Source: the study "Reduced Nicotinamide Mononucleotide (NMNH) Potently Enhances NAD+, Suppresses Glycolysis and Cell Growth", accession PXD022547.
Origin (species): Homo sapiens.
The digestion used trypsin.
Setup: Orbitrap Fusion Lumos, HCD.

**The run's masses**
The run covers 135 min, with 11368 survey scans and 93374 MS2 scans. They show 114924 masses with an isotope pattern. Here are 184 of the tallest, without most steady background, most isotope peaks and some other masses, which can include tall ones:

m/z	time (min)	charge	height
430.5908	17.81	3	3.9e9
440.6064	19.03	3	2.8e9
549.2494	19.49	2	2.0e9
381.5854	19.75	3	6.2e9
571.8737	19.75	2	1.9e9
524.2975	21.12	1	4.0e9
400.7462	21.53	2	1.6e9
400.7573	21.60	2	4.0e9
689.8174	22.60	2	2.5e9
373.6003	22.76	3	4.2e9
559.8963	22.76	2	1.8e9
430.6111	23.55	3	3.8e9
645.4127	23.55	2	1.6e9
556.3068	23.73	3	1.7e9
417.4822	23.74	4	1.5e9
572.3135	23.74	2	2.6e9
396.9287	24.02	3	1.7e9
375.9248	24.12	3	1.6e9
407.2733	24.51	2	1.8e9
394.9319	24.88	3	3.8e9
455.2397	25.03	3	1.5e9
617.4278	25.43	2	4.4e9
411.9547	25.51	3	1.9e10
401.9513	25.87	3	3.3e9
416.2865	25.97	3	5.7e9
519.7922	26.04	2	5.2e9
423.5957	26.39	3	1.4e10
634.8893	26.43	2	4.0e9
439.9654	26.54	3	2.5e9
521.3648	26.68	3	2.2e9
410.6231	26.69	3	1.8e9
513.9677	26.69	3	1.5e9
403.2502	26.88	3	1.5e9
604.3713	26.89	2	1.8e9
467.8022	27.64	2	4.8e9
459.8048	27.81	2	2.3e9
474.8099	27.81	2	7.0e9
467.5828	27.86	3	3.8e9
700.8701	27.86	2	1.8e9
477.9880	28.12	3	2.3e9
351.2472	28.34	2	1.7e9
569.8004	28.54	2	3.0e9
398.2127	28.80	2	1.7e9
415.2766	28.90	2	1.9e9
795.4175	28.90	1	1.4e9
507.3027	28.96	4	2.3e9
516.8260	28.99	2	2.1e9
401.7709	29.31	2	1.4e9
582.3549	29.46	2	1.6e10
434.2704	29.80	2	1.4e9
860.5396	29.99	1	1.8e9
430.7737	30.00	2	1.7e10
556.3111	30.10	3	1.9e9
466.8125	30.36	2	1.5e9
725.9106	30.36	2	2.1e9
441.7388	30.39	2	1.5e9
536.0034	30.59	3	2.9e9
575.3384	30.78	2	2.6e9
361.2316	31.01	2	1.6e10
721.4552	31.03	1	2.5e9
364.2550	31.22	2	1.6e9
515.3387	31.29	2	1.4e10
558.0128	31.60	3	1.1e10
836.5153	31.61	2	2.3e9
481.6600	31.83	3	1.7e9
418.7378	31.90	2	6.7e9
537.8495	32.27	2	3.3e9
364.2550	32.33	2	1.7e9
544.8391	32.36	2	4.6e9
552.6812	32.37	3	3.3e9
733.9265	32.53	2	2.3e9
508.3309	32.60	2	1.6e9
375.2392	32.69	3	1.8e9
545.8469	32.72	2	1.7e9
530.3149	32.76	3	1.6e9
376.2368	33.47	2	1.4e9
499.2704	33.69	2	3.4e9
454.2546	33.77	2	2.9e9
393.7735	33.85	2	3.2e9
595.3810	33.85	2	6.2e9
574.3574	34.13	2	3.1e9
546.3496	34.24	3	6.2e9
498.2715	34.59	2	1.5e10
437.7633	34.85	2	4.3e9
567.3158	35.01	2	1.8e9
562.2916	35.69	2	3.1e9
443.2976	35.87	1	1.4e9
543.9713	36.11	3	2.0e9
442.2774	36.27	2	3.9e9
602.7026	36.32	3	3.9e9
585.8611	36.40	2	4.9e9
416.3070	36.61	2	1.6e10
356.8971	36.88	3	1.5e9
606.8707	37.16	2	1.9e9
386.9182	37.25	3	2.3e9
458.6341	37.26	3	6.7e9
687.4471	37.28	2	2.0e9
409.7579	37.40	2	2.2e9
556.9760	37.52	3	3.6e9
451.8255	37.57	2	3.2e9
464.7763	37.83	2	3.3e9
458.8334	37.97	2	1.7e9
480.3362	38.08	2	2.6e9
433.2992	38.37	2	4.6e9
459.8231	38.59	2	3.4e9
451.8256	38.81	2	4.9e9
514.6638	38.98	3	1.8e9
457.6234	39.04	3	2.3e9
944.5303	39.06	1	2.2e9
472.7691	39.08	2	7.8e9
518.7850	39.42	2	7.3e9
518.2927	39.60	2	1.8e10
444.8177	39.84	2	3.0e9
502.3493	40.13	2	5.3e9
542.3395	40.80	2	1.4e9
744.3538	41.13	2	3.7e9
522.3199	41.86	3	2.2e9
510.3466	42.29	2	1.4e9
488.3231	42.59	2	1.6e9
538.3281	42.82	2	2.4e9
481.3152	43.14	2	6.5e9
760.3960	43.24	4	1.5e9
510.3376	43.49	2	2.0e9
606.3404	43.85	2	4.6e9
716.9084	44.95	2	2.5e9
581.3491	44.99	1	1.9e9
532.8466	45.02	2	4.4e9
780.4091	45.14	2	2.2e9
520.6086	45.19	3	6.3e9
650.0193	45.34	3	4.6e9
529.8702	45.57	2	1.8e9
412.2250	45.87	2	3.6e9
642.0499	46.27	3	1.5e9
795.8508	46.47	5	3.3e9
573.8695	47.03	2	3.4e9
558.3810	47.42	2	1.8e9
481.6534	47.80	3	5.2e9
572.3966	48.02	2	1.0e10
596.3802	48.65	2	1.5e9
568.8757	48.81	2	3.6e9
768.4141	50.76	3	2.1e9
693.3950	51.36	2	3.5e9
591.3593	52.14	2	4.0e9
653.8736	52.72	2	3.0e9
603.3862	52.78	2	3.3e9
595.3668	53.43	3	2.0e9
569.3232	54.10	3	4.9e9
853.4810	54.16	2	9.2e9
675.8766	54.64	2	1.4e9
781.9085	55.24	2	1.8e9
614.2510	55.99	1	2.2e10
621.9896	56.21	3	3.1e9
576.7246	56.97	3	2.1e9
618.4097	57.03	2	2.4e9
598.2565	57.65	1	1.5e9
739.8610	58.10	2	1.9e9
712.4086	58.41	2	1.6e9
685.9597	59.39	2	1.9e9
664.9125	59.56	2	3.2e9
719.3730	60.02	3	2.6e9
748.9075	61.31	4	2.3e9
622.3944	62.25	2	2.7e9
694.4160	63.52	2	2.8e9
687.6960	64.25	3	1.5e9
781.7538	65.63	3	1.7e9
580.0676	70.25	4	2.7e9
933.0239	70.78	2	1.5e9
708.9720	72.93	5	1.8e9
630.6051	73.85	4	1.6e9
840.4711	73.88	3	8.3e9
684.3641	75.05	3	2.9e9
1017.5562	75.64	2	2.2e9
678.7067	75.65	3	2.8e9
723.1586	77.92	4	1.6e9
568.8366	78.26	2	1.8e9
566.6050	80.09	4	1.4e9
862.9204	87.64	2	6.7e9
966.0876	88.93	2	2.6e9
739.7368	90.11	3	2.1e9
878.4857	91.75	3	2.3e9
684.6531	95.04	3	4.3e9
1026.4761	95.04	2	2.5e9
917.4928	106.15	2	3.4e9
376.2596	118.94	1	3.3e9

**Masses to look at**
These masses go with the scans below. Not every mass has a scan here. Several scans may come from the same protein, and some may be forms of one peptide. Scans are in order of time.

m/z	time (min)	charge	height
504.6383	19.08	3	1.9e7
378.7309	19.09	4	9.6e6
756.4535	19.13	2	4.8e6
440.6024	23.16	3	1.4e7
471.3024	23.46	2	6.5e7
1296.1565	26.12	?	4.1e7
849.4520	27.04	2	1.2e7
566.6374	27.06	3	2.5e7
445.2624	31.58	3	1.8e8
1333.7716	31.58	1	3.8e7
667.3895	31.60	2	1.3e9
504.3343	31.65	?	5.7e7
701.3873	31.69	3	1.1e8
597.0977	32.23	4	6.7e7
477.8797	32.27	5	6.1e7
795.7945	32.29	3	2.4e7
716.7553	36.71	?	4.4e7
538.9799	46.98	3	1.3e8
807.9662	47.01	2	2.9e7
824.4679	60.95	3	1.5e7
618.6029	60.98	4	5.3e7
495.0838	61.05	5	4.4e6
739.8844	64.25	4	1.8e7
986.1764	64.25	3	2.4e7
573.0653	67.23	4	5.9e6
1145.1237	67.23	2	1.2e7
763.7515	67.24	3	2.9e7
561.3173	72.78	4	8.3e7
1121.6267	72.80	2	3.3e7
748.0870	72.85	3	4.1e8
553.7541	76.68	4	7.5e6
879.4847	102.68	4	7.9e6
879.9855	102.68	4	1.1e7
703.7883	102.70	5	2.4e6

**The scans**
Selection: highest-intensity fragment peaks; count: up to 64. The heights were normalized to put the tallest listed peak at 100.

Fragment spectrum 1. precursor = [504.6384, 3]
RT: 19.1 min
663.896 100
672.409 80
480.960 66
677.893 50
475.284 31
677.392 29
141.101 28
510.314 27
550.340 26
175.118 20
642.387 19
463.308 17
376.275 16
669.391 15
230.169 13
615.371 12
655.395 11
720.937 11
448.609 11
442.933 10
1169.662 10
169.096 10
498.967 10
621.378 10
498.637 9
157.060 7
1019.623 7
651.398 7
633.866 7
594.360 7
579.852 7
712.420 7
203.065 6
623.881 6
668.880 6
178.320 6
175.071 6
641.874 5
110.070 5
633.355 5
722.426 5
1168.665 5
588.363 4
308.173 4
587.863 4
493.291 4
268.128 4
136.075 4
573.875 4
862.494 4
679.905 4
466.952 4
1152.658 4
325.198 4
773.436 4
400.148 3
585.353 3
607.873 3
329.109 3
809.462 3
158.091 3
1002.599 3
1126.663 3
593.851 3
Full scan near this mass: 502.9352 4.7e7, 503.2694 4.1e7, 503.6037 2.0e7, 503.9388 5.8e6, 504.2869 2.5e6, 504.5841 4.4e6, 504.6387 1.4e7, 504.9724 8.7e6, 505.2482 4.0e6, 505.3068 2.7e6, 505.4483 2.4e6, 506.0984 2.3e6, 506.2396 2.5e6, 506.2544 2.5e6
Best match: APPARPVK(tmt)GAYR (confidence 0.99)
Labelled peaks:
175.118,y1
1019.623,y7
510.314,y7++
588.363,y8++
623.881,y9++
672.409,y10++
448.609,y10+++
720.937,y11++
480.960,y11+++
169.096,b2
493.291,b5
587.863,b10++
669.391,b11++
158.091,y1-NH3
1002.599,y7-NH3
579.852,y8-NH3++
615.371,y9-NH3++
663.896,y10-NH3++
712.420,y11-NH3++
475.284,b5-H2O
141.101,a2
498.637,precursor-H2O+++
498.967,precursor-NH3+++
325.198,int PAR
136.075,immonium Y
230.169,cleaved tag

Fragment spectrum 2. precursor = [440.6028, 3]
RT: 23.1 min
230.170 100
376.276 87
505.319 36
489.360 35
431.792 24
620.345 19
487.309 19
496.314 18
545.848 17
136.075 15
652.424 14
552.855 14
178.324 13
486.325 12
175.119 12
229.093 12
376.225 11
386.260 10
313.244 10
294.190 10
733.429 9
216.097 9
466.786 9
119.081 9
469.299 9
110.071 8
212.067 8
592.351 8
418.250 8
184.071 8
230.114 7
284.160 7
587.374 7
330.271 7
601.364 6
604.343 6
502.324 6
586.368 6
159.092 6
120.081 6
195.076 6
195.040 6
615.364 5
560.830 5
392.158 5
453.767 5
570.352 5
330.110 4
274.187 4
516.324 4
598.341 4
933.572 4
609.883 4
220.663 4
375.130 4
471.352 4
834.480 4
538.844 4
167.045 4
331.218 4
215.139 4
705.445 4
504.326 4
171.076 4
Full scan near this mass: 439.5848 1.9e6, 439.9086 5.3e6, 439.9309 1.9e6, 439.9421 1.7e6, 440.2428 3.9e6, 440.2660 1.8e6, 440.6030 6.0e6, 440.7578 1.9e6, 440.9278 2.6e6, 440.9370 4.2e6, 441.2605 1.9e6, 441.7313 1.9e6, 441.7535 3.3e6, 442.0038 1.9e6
Best match: unassigned

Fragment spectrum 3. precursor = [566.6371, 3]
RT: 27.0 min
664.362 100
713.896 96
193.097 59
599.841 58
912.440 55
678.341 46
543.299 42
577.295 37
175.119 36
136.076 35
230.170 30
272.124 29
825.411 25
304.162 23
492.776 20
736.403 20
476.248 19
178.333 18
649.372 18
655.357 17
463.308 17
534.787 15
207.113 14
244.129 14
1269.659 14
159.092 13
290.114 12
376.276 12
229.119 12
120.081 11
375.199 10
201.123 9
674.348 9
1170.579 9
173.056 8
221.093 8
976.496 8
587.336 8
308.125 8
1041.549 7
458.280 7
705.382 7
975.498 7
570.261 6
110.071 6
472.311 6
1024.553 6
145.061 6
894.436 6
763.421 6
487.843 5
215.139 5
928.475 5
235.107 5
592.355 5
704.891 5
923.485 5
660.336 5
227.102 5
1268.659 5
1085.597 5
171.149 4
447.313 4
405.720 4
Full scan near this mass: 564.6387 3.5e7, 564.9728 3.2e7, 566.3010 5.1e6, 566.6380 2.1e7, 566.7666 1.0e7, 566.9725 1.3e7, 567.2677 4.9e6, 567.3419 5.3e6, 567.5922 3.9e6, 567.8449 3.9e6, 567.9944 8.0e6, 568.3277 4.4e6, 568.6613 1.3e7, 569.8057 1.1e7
Best match: DGVVEITGK(tmt)HEER (confidence 0.99)
Labelled peaks:
175.119,y1
304.162,y2
570.261,y4
492.776,y6++
1085.597,y7
543.299,y7++
599.841,y8++
664.362,y9++
713.896,y10++
173.056,b2
272.124,b3
534.787,y7-NH3++
655.357,y9-H2O++
704.891,y10-H2O++
705.382,y10-NH3++
145.061,a2
244.129,a3
201.123,int VE-CO
215.139,int IT
229.119,int VE
110.071,immonium H
230.170,cleaved tag

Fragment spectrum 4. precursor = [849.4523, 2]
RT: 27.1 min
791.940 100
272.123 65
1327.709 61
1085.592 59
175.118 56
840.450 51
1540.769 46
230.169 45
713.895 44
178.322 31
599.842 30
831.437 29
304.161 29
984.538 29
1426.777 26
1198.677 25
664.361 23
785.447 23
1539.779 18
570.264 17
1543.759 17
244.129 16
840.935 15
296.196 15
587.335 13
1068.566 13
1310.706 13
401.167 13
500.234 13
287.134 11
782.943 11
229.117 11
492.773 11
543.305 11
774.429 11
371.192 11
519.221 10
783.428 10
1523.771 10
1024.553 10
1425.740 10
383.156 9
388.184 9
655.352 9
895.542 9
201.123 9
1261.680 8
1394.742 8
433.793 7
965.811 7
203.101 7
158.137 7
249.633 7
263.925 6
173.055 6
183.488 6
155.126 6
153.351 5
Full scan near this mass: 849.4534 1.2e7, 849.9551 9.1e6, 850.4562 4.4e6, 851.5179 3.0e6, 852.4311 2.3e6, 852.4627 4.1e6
Same neutral mass as scan 3, at another charge and at about the same time. The peaks in common include that scan's y2, y4, y6++, y7, y7++, y8++, y9++ and y10++.
Best match: DGVVEITGK(tmt)HEER (confidence 0.99)
Labelled peaks:
175.118,y1
304.161,y2
570.264,y4
984.538,y6
492.773,y6++
1085.592,y7
543.305,y7++
1198.677,y8
599.842,y8++
1327.709,y9
664.361,y9++
1426.777,y10
713.895,y10++
791.940,y12++
173.055,b2
272.123,b3
371.192,b4
500.234,b5
1394.742,b11
1523.771,b12
287.134,y2-NH3
1068.566,y7-NH3
1310.706,y9-NH3
655.352,y9-H2O++
782.943,y12-H2O++
783.428,y12-NH3++
244.129,a3
840.450,precursor-H2O++
840.935,precursor-NH3++
201.123,int VE-CO
229.117,int VE
230.169,cleaved tag

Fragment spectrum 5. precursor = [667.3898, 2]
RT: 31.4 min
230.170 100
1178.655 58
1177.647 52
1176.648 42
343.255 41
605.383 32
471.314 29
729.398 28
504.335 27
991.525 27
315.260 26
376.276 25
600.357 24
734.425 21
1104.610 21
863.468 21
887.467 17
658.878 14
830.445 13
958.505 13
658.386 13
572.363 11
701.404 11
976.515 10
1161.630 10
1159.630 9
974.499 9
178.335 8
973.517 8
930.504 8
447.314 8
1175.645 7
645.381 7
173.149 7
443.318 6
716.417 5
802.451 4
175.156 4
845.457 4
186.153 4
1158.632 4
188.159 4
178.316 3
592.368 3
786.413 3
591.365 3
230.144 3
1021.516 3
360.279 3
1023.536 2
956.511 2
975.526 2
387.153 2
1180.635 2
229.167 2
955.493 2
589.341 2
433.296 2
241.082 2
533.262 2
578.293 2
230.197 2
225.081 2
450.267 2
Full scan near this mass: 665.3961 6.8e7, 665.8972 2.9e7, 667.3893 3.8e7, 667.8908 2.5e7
Best match: (tmt)-LQEETGAK(tmt) (confidence 0.99)
Labelled peaks:
376.276,y1
447.314,y2
504.335,y3
605.383,y4
734.425,y5
863.468,y6
991.525,y7
343.255,b1
471.314,b2
600.357,b3
729.398,b4
830.445,b5
887.467,b6
958.505,b7
716.417,y5-H2O
845.457,y6-H2O
973.517,y7-H2O
974.499,y7-NH3
315.260,a1
443.318,a2
572.363,a3
701.404,a4
802.451,a5
930.504,a7
658.386,precursor-H2O++
658.878,precursor-NH3++
387.153,int QEE
230.170,cleaved tag

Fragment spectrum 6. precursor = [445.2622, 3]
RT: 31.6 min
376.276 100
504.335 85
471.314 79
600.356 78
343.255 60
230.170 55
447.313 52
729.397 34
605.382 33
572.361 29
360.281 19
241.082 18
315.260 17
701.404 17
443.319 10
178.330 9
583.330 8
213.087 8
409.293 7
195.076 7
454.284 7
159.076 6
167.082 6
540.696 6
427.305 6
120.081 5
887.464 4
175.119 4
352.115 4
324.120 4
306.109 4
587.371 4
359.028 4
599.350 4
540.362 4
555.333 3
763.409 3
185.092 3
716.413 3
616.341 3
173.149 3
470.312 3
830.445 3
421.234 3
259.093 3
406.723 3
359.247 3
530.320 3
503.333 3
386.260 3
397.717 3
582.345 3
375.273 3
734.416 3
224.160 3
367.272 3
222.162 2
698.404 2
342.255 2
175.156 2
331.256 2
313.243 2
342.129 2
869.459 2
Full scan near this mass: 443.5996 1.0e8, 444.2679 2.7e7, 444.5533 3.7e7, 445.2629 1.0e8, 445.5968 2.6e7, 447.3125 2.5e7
Same neutral mass as scan 5, in a different charge state and at about the same time. Shared peaks include that scan's b3, b4, b5, b6, y1, y2, y3 and y4.
Best match: (tmt)-LQEETGAK(tmt) (confidence 0.99)
Labelled peaks:
376.276,y1
447.313,y2
224.160,y2++
504.335,y3
605.382,y4
343.255,b1
471.314,b2
600.356,b3
729.397,b4
830.445,b5
887.464,b6
359.247,y1-NH3
587.371,y4-H2O
716.413,y5-H2O
454.284,b2-NH3
582.345,b3-H2O
583.330,b3-NH3
869.459,b6-H2O
315.260,a1
443.319,a2
572.361,a3
701.404,a4
159.076,int TG
241.082,int EE-H2O
259.093,int EE
230.170,cleaved tag

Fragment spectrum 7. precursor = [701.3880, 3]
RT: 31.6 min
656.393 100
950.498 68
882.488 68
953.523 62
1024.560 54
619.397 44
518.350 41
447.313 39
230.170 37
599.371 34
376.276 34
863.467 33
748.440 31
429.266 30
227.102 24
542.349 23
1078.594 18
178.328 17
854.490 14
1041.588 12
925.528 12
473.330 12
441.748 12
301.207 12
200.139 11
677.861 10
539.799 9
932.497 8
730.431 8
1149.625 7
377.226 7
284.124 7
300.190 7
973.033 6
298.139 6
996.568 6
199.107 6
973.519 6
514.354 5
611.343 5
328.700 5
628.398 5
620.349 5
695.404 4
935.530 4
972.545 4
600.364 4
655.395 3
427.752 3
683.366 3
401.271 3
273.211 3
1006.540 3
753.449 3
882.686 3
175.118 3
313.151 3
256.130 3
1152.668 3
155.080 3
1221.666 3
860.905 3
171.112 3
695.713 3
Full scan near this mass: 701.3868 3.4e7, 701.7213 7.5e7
Best match: AQLGGPEAAK(tmt)SDETAAK(tmt) (confidence 0.90)
Labelled peaks:
376.276,y1
447.313,y2
518.350,y3
619.397,y4
748.440,y5
863.467,y6
950.498,y7
620.349,b11++
677.861,b12++
730.431,y5-H2O
932.497,y7-H2O
611.343,b11-H2O++
695.713,precursor-NH3+++
284.124,int GPE
298.139,int PEA
230.170,cleaved tag

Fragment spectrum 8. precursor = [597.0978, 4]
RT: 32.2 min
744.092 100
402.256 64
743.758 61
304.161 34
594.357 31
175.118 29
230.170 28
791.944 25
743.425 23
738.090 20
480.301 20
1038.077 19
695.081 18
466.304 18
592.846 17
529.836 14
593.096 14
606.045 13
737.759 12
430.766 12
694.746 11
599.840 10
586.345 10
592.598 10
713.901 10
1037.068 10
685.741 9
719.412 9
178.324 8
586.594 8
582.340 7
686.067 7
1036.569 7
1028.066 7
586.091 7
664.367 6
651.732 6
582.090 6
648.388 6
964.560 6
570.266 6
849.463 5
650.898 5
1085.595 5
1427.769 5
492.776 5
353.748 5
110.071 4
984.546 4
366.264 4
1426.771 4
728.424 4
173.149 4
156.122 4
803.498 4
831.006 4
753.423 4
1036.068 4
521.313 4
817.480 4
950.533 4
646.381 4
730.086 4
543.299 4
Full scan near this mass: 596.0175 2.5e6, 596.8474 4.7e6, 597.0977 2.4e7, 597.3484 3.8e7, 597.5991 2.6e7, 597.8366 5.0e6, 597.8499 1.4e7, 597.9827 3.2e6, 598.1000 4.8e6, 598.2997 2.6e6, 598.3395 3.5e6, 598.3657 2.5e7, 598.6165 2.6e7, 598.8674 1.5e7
Compared with scan 4, this peptide measures about 687.47 Da heavier. Recurring here: that scan's y6, y6++, y7, y7++, y8++, y9++, y10++ and y12++.
Best match: (tmt)-TK(tmt)DGVVEITGK(tmt)HEER (confidence 0.99)
Labelled peaks:
175.118,y1
304.161,y2
570.266,y4
984.546,y6
492.776,y6++
1085.595,y7
543.299,y7++
599.840,y8++
664.367,y9++
713.901,y10++
791.944,y12++
849.463,y13++
803.498,b3
402.256,b3++
430.766,b4++
480.301,b5++
529.836,b6++
594.357,b7++
650.898,b8++
606.045,b11+++
651.732,b12+++
694.746,b13+++
737.759,b14+++
592.598,precursor-H2O++++
592.846,precursor-NH3++++
110.071,immonium H
230.170,cleaved tag
593.096,precursor-NH3++++ M+1
695.081,b13+++ M+1
738.090,b14+++ M+1

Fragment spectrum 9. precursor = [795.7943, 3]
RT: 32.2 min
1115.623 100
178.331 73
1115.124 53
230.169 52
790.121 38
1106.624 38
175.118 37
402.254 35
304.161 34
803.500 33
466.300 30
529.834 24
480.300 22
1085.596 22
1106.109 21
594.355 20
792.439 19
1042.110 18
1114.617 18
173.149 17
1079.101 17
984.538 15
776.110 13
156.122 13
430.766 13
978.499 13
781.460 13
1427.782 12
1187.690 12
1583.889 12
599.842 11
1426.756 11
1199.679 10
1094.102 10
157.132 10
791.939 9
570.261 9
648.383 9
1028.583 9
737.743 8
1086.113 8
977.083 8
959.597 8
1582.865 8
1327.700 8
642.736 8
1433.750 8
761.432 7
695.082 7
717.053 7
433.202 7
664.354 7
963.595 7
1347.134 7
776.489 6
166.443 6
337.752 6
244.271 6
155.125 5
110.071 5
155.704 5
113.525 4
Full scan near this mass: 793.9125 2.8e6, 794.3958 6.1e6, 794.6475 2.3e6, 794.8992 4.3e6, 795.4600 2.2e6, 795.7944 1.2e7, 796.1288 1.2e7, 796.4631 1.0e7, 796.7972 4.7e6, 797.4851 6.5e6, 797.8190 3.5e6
The same neutral mass as scan 8, in a different charge state and at about the same time. Recurring here: scan 8's y1, y2, y4, y6, y7, y8++, y9++ and y12++.
Best match: (tmt)-TK(tmt)DGVVEITGK(tmt)HEER (confidence 0.99)
Labelled peaks:
175.118,y1
304.161,y2
433.202,y3
570.261,y4
984.538,y6
1085.596,y7
599.842,y8++
1327.700,y9
664.354,y9++
1582.865,y12
791.939,y12++
803.500,b3
402.254,b3++
430.766,b4++
959.597,b5
480.300,b5++
529.834,b6++
1187.690,b7
594.355,b7++
977.083,b12++
790.121,precursor-NH3+++
110.071,immonium H
230.169,cleaved tag

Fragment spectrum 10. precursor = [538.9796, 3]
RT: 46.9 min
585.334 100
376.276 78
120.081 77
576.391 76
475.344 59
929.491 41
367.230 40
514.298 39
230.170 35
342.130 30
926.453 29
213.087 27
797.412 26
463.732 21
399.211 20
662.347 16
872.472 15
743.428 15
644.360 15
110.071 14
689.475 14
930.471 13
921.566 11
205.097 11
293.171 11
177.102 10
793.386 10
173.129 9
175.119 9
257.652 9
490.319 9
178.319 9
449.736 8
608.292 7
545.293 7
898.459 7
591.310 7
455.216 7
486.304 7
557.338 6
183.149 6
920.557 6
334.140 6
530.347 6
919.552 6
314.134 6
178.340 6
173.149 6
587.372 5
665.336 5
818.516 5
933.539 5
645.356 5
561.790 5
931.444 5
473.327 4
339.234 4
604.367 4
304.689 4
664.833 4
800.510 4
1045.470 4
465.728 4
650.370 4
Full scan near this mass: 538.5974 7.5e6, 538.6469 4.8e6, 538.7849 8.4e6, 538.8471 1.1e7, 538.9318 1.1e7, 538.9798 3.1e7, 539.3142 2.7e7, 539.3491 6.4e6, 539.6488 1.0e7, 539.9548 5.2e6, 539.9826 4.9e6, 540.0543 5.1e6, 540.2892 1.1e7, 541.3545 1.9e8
Best match: (tmt)-HFAPDELTVK(tmt) (confidence 0.99)
Labelled peaks:
376.276,y1
475.344,y2
576.391,y3
689.475,y4
818.516,y5
933.539,y6
367.230,b1
514.298,b2
257.652,b2++
585.334,b3
293.171,b3++
797.412,b5
399.211,b5++
926.453,b6
463.732,b6++
800.510,y5-H2O
561.790,b8-H2O++
339.234,a1
486.304,a2
557.338,a3
898.459,a6
213.087,int PD
342.130,int PDE
455.216,int PDEL
110.071,immonium H
120.081,immonium F
230.170,cleaved tag

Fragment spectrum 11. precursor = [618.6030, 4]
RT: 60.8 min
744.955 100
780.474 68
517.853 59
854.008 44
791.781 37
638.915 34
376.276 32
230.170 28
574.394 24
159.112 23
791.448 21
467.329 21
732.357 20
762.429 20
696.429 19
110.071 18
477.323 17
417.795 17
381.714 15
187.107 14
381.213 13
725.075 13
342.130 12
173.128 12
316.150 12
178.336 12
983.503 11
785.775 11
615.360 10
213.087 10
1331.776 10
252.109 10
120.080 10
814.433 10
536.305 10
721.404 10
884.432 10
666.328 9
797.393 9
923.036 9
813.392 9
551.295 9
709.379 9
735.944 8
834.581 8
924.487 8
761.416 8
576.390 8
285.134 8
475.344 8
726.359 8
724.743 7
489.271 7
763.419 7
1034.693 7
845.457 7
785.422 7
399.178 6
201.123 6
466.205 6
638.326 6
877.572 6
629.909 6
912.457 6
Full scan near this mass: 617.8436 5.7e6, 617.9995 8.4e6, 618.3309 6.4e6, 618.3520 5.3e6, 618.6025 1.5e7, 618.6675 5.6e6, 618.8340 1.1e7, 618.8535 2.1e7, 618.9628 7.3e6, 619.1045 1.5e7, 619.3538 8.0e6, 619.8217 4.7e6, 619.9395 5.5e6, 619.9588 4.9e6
Best match: VSLDVNHFAPDELTVK(tmt)TK(tmt) (confidence 0.99)
Labelled peaks:
376.276,y1
477.323,y2
834.581,y3
417.795,y3++
467.329,y4++
1034.693,y5
517.853,y5++
574.394,y6++
638.915,y7++
696.429,y8++
744.955,y9++
780.474,y10++
854.008,y11++
615.360,y12+++
724.743,y15+++
762.429,y16+++
791.448,y17+++
187.107,b2
912.457,b8
983.503,b9
629.909,y7-H2O++
735.944,y9-H2O++
159.112,a2
173.128,int SL-CO
201.123,int SL
213.087,int PD
252.109,int NH
285.134,int HF
316.150,int SLD
342.130,int PDE
399.178,int NHF
466.205,int DVNH
110.071,immonium H
120.080,immonium F
230.170,cleaved tag
725.075,y15+++ M+1
791.781,y17+++ M+1

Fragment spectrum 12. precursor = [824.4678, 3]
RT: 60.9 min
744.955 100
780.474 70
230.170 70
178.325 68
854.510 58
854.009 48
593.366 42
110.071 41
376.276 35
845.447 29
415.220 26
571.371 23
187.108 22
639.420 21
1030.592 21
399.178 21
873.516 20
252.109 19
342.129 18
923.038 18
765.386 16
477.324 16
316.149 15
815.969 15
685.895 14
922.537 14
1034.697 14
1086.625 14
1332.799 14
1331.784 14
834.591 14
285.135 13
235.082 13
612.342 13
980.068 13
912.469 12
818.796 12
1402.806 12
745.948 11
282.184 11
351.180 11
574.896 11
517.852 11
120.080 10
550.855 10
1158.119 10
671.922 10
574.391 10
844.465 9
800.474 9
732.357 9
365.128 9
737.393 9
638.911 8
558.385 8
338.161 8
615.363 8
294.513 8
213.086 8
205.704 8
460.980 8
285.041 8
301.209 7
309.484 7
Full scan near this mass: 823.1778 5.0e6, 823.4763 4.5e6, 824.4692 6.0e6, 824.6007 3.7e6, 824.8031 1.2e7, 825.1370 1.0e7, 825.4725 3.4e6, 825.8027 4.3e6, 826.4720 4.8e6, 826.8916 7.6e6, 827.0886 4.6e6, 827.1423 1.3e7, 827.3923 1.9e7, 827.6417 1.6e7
The same neutral mass as scan 11, at another charge and at about the same time. Shared peaks include scan 11's y3, y5, y5++, y6++, y7++, y9++, y10++ and y11++.
Best match: VSLDVNHFAPDELTVK(tmt)TK(tmt) (confidence 0.99)
Labelled peaks:
376.276,y1
477.324,y2
834.591,y3
1034.697,y5
517.852,y5++
574.391,y6++
638.911,y7++
744.955,y9++
780.474,y10++
854.009,y11++
922.537,y12++
187.108,b2
415.220,b4
765.386,b7
282.184,b3-H2O
737.393,a7
818.796,precursor-NH3+++
213.086,int PD
252.109,int NH
285.135,int HF
316.149,int SLD
342.129,int PDE
351.180,int VNH
399.178,int NHF
558.385,int TVK(tmt)
110.071,immonium H
120.080,immonium F
230.170,cleaved tag
574.896,y6++ M+1
854.510,y11++ M+1
923.038,y12++ M+1

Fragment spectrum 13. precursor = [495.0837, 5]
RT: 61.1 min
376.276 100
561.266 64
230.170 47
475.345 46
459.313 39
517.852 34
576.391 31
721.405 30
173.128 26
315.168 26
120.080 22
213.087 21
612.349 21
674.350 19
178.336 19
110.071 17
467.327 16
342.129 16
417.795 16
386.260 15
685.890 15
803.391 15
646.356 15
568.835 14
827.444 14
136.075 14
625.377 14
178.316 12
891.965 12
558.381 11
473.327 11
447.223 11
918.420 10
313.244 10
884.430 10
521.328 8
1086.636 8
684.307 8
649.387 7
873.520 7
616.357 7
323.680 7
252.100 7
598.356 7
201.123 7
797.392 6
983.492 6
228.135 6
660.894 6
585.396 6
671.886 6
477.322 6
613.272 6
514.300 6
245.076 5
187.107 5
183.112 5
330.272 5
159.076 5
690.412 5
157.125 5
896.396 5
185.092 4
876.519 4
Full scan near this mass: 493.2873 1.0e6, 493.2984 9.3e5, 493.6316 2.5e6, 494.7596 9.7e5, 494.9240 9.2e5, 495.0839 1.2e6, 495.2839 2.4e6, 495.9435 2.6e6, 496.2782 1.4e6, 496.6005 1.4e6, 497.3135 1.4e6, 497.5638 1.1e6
The same neutral mass as scan 12, in a different charge state and at about the same time. The peaks in common include that scan's b2, y1, y2 and y5++.
Best match: VSLDVNHFAPDELTVK(tmt)TK(tmt) (confidence 0.90)
Labelled peaks:
376.276,y1
477.322,y2
417.795,y3++
467.327,y4++
517.852,y5++
187.107,b2
983.492,b9
459.313,y2-H2O
342.129,int PDE
558.381,int TVK(tmt)
110.071,immonium H
120.080,immonium F
230.170,cleaved tag

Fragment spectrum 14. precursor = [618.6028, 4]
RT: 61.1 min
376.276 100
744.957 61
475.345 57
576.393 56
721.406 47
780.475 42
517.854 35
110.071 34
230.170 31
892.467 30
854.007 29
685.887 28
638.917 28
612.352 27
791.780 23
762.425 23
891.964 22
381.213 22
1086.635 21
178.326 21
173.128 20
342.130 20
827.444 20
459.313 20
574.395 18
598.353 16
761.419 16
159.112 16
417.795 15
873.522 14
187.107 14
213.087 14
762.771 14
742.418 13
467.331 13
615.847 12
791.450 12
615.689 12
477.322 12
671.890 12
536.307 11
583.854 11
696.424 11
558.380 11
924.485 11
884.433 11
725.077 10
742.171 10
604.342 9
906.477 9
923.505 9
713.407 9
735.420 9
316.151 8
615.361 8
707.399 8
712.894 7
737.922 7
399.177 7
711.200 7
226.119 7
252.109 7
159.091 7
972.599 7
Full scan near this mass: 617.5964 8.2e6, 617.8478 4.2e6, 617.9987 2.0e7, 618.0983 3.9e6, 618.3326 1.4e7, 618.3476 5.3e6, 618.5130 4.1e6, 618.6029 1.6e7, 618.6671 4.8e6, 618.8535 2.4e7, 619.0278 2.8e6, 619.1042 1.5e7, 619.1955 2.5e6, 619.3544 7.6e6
Same neutral mass as scan 13, at another charge and at about the same time. The peaks in common include scan 13's b2, y1, y2, y3++, y4++ and y5++.
Best match: VSLDVNHFAPDELTVK(tmt)TK(tmt) (confidence 0.99)
Labelled peaks:
376.276,y1
477.322,y2
417.795,y3++
467.331,y4++
517.854,y5++
574.395,y6++
638.917,y7++
696.424,y8++
744.957,y9++
780.475,y10++
854.007,y11++
615.361,y12+++
762.425,y16+++
791.450,y17+++
187.107,b2
459.313,y2-H2O
159.112,a2
316.151,int SLD
342.130,int PDE
399.177,int NHF
558.380,int TVK(tmt)
110.071,immonium H
230.170,cleaved tag
791.780,y17+++ M+1

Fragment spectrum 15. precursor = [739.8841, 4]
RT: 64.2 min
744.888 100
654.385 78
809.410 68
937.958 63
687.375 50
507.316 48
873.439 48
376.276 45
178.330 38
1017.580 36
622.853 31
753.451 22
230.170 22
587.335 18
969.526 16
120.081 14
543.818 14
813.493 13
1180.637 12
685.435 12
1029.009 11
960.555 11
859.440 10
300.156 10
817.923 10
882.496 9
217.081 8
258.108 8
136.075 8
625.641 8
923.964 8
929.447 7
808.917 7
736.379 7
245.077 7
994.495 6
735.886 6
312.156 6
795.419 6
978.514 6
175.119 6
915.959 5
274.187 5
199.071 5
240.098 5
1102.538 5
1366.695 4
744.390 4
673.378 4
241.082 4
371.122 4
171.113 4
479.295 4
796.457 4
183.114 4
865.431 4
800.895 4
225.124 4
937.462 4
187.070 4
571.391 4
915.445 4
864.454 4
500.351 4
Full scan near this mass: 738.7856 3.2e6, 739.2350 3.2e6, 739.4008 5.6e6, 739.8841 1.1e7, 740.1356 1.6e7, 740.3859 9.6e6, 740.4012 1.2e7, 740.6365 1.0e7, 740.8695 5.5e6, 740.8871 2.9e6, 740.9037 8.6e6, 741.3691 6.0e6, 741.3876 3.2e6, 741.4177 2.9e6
Best match: (tmt)-K(tmt)QQNESAEDEQELSEVFMK(tmt) (confidence 0.99)
Labelled peaks:
376.276,y1
507.316,y2
654.385,y3
753.451,y4
882.496,y5
969.526,y6
479.295,b4++
543.818,b5++
587.335,b6++
622.853,b7++
687.375,b8++
744.888,b9++
809.410,b10++
873.439,b11++
937.958,b12++
994.495,b13++
1102.538,b15++
735.886,b9-H2O++
736.379,b9-NH3++
800.895,b10-NH3++
929.447,b12-NH3++
1029.009,b14-H2O++
199.071,int ES-H2O
217.081,int ES
240.098,int EQ-H2O
245.077,int ED
258.108,int EQ
120.081,immonium F
230.170,cleaved tag

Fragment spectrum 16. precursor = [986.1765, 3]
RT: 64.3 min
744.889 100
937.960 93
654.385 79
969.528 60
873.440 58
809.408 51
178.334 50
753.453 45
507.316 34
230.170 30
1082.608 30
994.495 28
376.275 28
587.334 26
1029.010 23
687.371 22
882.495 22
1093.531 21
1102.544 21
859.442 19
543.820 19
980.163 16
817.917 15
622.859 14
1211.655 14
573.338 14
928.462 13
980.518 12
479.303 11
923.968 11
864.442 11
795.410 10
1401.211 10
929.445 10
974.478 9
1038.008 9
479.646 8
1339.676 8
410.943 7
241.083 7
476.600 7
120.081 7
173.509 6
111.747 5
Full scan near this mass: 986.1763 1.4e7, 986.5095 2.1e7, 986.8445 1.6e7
The same neutral mass as scan 15, at another charge and at about the same time. Shared peaks include scan 15's b13++, b15++, y1, y2, y3, y4, y5 and y6.
Best match: (tmt)-K(tmt)QQNESAEDEQELSEVFMK(tmt) (confidence 0.99)
Labelled peaks:
376.275,y1
507.316,y2
654.385,y3
753.453,y4
882.495,y5
969.528,y6
1082.608,y7
1211.655,y8
479.303,b4++
543.820,b5++
587.334,b6++
622.859,b7++
687.371,b8++
744.889,b9++
809.408,b10++
873.440,b11++
937.960,b12++
994.495,b13++
1038.008,b14++
1102.544,b15++
864.442,b11-H2O++
929.445,b12-NH3++
1029.010,b14-H2O++
1093.531,b15-H2O++
120.081,immonium F
230.170,cleaved tag

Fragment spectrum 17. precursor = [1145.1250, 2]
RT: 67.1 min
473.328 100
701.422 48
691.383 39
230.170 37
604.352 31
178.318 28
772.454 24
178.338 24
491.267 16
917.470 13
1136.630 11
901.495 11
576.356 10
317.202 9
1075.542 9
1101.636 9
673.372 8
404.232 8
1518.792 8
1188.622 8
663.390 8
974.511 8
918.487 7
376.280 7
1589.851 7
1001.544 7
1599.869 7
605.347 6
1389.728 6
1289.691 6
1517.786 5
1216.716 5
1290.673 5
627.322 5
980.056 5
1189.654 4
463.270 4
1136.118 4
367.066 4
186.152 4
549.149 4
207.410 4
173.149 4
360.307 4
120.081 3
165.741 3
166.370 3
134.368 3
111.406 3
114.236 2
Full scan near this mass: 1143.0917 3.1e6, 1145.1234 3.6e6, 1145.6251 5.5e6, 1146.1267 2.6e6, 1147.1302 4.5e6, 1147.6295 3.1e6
Best match: (tmt)-SSSLSPEGTLTVEAPMPK(tmt) (confidence 0.99)
Labelled peaks:
376.280,y1
473.328,y2
701.422,y4
772.454,y5
901.495,y6
1101.636,y8
317.202,b1
404.232,b2
491.267,b3
604.352,b4
691.383,b5
917.470,b7
974.511,b8
1075.542,b9
1188.622,b10
1289.691,b11
1517.786,b13
673.372,b5-H2O
463.270,a3
576.356,a4
663.390,a5
1136.118,precursor-H2O++
1136.630,precursor-NH3++
230.170,cleaved tag
1518.792,b13 M+1

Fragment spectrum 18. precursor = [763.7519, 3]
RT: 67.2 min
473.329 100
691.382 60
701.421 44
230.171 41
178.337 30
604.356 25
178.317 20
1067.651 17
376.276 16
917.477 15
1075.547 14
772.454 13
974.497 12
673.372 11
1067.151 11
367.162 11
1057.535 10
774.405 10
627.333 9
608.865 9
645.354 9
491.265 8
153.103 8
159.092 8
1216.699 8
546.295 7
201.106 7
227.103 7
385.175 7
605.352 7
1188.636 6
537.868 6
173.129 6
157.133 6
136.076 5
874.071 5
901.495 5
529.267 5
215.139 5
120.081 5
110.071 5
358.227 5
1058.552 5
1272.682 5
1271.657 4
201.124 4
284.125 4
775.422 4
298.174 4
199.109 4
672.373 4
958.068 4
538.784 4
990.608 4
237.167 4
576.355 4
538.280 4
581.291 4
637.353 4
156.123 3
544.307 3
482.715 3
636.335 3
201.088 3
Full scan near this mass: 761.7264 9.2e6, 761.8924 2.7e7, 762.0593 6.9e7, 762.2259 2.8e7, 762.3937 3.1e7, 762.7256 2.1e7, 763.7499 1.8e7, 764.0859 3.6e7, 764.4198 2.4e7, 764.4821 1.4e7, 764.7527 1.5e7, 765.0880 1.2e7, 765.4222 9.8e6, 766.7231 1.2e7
The same neutral mass as scan 17, in a different charge state and at about the same time. Shared peaks include scan 17's b8, b9, b10, y1, y2, y4, y5 and y6.
Best match: (tmt)-SSSLSPEGTLTVEAPMPK(tmt) (confidence 0.99)
Labelled peaks:
376.276,y1
473.329,y2
237.167,y2++
701.421,y4
772.454,y5
901.495,y6
491.265,b3
604.356,b4
691.382,b5
917.477,b7
974.497,b8
1075.547,b9
1188.636,b10
673.372,b5-H2O
1057.535,b9-H2O
1271.657,b11-H2O
576.355,a4
173.129,int SL-CO
199.109,int PE-CO
201.088,int EA
201.124,int SL
215.139,int TL
227.103,int PE
284.125,int PEG
298.174,int LSP
230.171,cleaved tag

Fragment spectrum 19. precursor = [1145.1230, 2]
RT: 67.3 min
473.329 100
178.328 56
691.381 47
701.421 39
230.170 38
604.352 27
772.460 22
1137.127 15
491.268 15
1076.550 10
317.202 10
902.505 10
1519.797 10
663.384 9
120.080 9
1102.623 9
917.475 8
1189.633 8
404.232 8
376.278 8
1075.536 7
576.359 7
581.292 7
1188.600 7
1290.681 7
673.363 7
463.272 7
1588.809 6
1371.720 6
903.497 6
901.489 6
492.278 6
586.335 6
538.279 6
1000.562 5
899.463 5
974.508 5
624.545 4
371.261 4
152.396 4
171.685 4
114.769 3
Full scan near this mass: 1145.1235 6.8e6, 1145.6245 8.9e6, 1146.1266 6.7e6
Same neutral mass as scan 18, in a different charge state and at about the same time. Shared peaks include that scan's b7, b8, b9, y1, y2, y4, y5 and y6.
Best match: (tmt)-SSSLSPEGTLTVEAPMPK(tmt) (confidence 0.99)
Labelled peaks:
376.278,y1
473.329,y2
701.421,y4
772.460,y5
901.489,y6
1000.562,y7
317.202,b1
404.232,b2
491.268,b3
604.352,b4
691.381,b5
917.475,b7
974.508,b8
1075.536,b9
1588.809,b14
586.335,b4-H2O
673.363,b5-H2O
899.463,b7-H2O
463.272,a3
663.384,a5
230.170,cleaved tag

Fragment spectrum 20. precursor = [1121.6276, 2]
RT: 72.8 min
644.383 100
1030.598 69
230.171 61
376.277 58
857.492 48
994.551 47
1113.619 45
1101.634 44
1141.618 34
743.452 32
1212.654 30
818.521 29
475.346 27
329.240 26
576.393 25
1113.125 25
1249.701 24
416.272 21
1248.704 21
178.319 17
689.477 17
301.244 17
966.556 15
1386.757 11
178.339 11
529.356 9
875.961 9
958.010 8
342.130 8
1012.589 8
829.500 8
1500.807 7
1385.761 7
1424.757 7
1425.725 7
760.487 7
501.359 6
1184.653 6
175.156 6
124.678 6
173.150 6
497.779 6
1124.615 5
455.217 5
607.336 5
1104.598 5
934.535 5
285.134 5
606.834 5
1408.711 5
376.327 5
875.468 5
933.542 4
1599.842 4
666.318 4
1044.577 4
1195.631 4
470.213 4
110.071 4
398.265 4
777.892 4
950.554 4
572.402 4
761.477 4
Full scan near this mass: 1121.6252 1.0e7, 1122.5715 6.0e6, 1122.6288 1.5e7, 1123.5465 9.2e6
Relative to scan 10, the neutral mass is about 627.32 Da heavier. Shared peaks include that scan's y1, y2, y3, y4, y5 and y6. Moved by the same mass, divided by the ion's charge: that scan's b1 to 994.551 (b7 here), b2 to 1141.618 (b8 here), b3 to 1212.654 (b9 here), b3++ to 606.834 (b9++ here), b5 to 1424.757 (b11 here).
Best match: (tmt)-VSLDVNHFAPDELTVK(tmt) (confidence 0.99)
Labelled peaks:
376.277,y1
475.346,y2
576.393,y3
689.477,y4
818.521,y5
933.542,y6
1030.598,y7
1101.634,y8
1248.704,y9
1385.761,y10
329.240,b1
416.272,b2
529.356,b3
644.383,b4
743.452,b5
857.492,b6
994.551,b7
1141.618,b8
1212.654,b9
606.834,b9++
1424.757,b11
1012.589,y7-H2O
398.265,b2-H2O
1195.631,b9-NH3
301.244,a1
501.359,a3
829.500,a6
966.556,a7
1113.125,precursor-NH3++
285.134,int HF
342.130,int PDE
455.217,int PDEL
470.213,int NHFA
110.071,immonium H
230.171,cleaved tag
607.336,b9++ M+1
1113.619,precursor-NH3++ M+1
1249.701,y9 M+1
1386.757,y10 M+1

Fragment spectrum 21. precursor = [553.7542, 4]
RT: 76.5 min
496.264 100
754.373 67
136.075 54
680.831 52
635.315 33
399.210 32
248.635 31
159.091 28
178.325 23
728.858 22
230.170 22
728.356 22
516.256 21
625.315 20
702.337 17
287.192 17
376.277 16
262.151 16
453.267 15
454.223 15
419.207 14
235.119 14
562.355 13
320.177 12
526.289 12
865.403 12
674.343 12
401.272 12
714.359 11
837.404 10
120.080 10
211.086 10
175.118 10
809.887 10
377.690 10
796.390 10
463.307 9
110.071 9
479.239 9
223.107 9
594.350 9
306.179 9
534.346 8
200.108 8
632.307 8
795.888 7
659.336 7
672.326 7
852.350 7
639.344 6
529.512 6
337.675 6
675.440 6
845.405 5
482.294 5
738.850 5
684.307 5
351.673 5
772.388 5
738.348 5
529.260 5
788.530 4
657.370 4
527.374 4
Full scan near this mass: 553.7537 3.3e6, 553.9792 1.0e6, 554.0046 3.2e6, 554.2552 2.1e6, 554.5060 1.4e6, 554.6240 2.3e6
Best match: (tmt)-GPS(ph)WDPFRDWYPHSR (confidence 0.98)
Labelled peaks:
175.118,y1
262.151,y2
399.210,y3
200.108,y3++
496.264,y4
248.635,y4++
845.405,y6
632.307,y9++
680.831,y10++
454.223,y10+++
738.348,y11++
287.192,b1
852.350,b5
684.307,b9++
479.239,y4-NH3
453.267,b3-H3PO4
639.344,b4-H3PO4
754.373,b5-H3PO4
635.315,b9-H3PO4++
728.356,b10-H3PO4++
809.887,b11-H3PO4++
529.260,precursor-H3PO4++++
235.119,int PH
419.207,int FRD
516.256,int DPFR
702.337,int PFRDW
865.403,int PFRDWY
110.071,immonium H
120.080,immonium F
136.075,immonium Y
159.091,immonium W
230.170,cleaved tag
529.512,precursor-H3PO4++++ M+1
728.858,b10-H3PO4++ M+1
738.850,y11++ M+1

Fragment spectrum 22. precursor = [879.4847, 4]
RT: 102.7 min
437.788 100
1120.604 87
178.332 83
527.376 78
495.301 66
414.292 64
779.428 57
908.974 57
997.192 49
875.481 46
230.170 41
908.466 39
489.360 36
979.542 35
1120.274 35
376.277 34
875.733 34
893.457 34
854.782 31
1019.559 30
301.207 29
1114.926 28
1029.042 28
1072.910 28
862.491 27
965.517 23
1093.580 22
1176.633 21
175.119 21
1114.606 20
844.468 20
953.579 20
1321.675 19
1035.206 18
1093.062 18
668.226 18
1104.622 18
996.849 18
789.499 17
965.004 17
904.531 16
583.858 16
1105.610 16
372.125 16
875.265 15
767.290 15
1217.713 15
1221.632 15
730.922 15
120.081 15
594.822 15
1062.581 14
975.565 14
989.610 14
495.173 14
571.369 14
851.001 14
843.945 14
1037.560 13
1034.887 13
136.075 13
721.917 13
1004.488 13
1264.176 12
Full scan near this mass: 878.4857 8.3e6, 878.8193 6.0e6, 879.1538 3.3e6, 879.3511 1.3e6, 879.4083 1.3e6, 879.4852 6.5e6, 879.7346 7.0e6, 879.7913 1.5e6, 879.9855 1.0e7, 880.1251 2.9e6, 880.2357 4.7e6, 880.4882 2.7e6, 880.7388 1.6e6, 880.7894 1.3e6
Best match: (tmt)-ALIPSLEGRFEDEELQQILDDIQTK(tmt)R (confidence 0.99)
Labelled peaks:
175.119,y1
437.788,y5++
495.301,y6++
1104.622,y7
1217.713,y8
979.542,y14++
854.782,y19+++
996.849,y23+++
301.207,b1
414.292,b2
527.376,b3
953.579,b7
583.858,b9++
721.917,b11++
779.428,b12++
843.945,b13++
908.466,b14++
965.004,b15++
1029.042,b16++
1093.062,b17++
120.081,immonium F
230.170,cleaved tag
908.974,b14++ M+1
997.192,y23+++ M+1

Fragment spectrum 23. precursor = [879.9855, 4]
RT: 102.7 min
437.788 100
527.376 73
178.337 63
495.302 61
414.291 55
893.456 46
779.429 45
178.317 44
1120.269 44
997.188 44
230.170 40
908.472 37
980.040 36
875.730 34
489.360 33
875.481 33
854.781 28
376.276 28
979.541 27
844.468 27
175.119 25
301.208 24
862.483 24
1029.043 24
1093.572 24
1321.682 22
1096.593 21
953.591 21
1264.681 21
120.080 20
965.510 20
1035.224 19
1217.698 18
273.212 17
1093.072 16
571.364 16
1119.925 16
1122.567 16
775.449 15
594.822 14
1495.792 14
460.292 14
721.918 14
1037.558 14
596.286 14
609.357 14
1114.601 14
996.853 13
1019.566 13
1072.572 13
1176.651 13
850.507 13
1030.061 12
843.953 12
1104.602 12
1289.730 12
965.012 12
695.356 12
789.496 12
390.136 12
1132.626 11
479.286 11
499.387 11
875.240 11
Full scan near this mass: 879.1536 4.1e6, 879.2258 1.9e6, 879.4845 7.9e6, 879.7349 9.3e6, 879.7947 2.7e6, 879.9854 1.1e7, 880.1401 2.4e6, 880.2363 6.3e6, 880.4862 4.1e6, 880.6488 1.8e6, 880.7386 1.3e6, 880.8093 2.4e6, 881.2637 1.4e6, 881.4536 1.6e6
Best match: (tmt)-ALIPSLEGRFEDEELQQILDDIQTK(tmt)R at M+2 (confidence 0.99)
Labelled peaks:
175.119,y1
437.788,y5++
495.302,y6++
1217.698,y8
609.357,y8++
850.507,y12++
979.541,y14++
854.781,y19+++
996.853,y23+++
301.208,b1
414.291,b2
527.376,b3
953.591,b7
721.918,b11++
779.429,b12++
843.953,b13++
908.472,b14++
965.012,b15++
1029.043,b16++
1093.072,b17++
273.212,a1
120.080,immonium F
230.170,cleaved tag
965.510,b15++ M+1
980.040,y14++ M+1
997.188,y23+++ M+1
1093.572,b17++ M+1

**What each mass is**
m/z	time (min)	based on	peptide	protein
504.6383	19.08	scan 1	APPARPVK(tmt)GAYR	KHDRBS1
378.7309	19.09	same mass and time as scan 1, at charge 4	APPARPVK(tmt)GAYR	KHDRBS1
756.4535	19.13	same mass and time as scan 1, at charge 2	APPARPVK(tmt)GAYR	KHDRBS1
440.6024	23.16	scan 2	not assigned	-
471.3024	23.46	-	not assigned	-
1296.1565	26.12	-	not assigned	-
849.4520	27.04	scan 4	DGVVEITGK(tmt)HEER	HSPB1
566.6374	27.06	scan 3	DGVVEITGK(tmt)HEER	HSPB1
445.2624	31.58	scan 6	(tmt)-LQEETGAK(tmt)	KHDRBS1 (or a close relative)
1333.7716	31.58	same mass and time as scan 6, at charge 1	(tmt)-LQEETGAK(tmt)	KHDRBS1 (or a close relative)
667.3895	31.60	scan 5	(tmt)-LQEETGAK(tmt)	KHDRBS1 (or a close relative)
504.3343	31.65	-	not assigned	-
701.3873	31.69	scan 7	AQLGGPEAAK(tmt)SDETAAK(tmt)	HSPB1
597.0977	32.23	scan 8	(tmt)-TK(tmt)DGVVEITGK(tmt)HEER	HSPB1
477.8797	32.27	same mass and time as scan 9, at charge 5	(tmt)-TK(tmt)DGVVEITGK(tmt)HEER	HSPB1
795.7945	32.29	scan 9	(tmt)-TK(tmt)DGVVEITGK(tmt)HEER	HSPB1
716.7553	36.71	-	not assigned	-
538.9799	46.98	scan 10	(tmt)-HFAPDELTVK(tmt)	HSPB1
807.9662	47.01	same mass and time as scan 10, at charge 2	(tmt)-HFAPDELTVK(tmt)	HSPB1
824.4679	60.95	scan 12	VSLDVNHFAPDELTVK(tmt)TK(tmt)	HSPB1
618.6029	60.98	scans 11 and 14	VSLDVNHFAPDELTVK(tmt)TK(tmt)	HSPB1
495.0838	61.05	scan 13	VSLDVNHFAPDELTVK(tmt)TK(tmt)	HSPB1
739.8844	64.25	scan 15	(tmt)-K(tmt)QQNESAEDEQELSEVFMK(tmt)	POLR2D
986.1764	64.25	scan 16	(tmt)-K(tmt)QQNESAEDEQELSEVFMK(tmt)	POLR2D
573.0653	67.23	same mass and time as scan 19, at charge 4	(tmt)-SSSLSPEGTLTVEAPMPK(tmt)	HSPB1
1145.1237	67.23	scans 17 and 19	(tmt)-SSSLSPEGTLTVEAPMPK(tmt)	HSPB1
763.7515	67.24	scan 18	(tmt)-SSSLSPEGTLTVEAPMPK(tmt)	HSPB1
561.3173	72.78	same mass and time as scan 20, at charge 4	(tmt)-VSLDVNHFAPDELTVK(tmt)	HSPB1
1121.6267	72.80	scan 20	(tmt)-VSLDVNHFAPDELTVK(tmt)	HSPB1
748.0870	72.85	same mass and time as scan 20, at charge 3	(tmt)-VSLDVNHFAPDELTVK(tmt)	HSPB1
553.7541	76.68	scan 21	(tmt)-GPS(ph)WDPFRDWYPHSR	HSPB1
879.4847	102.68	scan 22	(tmt)-ALIPSLEGRFEDEELQQILDDIQTK(tmt)R	POLR2D
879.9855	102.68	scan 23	(tmt)-ALIPSLEGRFEDEELQQILDDIQTK(tmt)R at M+2	POLR2D
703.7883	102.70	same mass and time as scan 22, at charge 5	(tmt)-ALIPSLEGRFEDEELQQILDDIQTK(tmt)R	POLR2D

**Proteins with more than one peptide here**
- Scans 1, 5 and 6: 2 peptides of KH domain-containing, RNA-binding, signal transduction-associated protein 1 (KHDRBS1, Q07666). These scans cover residues 187-194 and 425-436 of its 443 residues. 1 of the peptides could also come from a close relative.
- Scans 3, 4, 7, 8, 9, 10, 11, 12, 13, 14, 17, 18, 19, 20 and 21: 8 peptides of Heat shock protein beta-1 (HSPB1, P04792). These scans cover residues 13-27, 97-127, 154-171 and 189-205 of its 205 residues.
- Scans 15, 16, 22 and 23: 2 peptides of DNA-directed RNA polymerase II subunit RPB4 (POLR2D, O15514). These scans cover residues 45-63 and 113-138 of its 142 residues.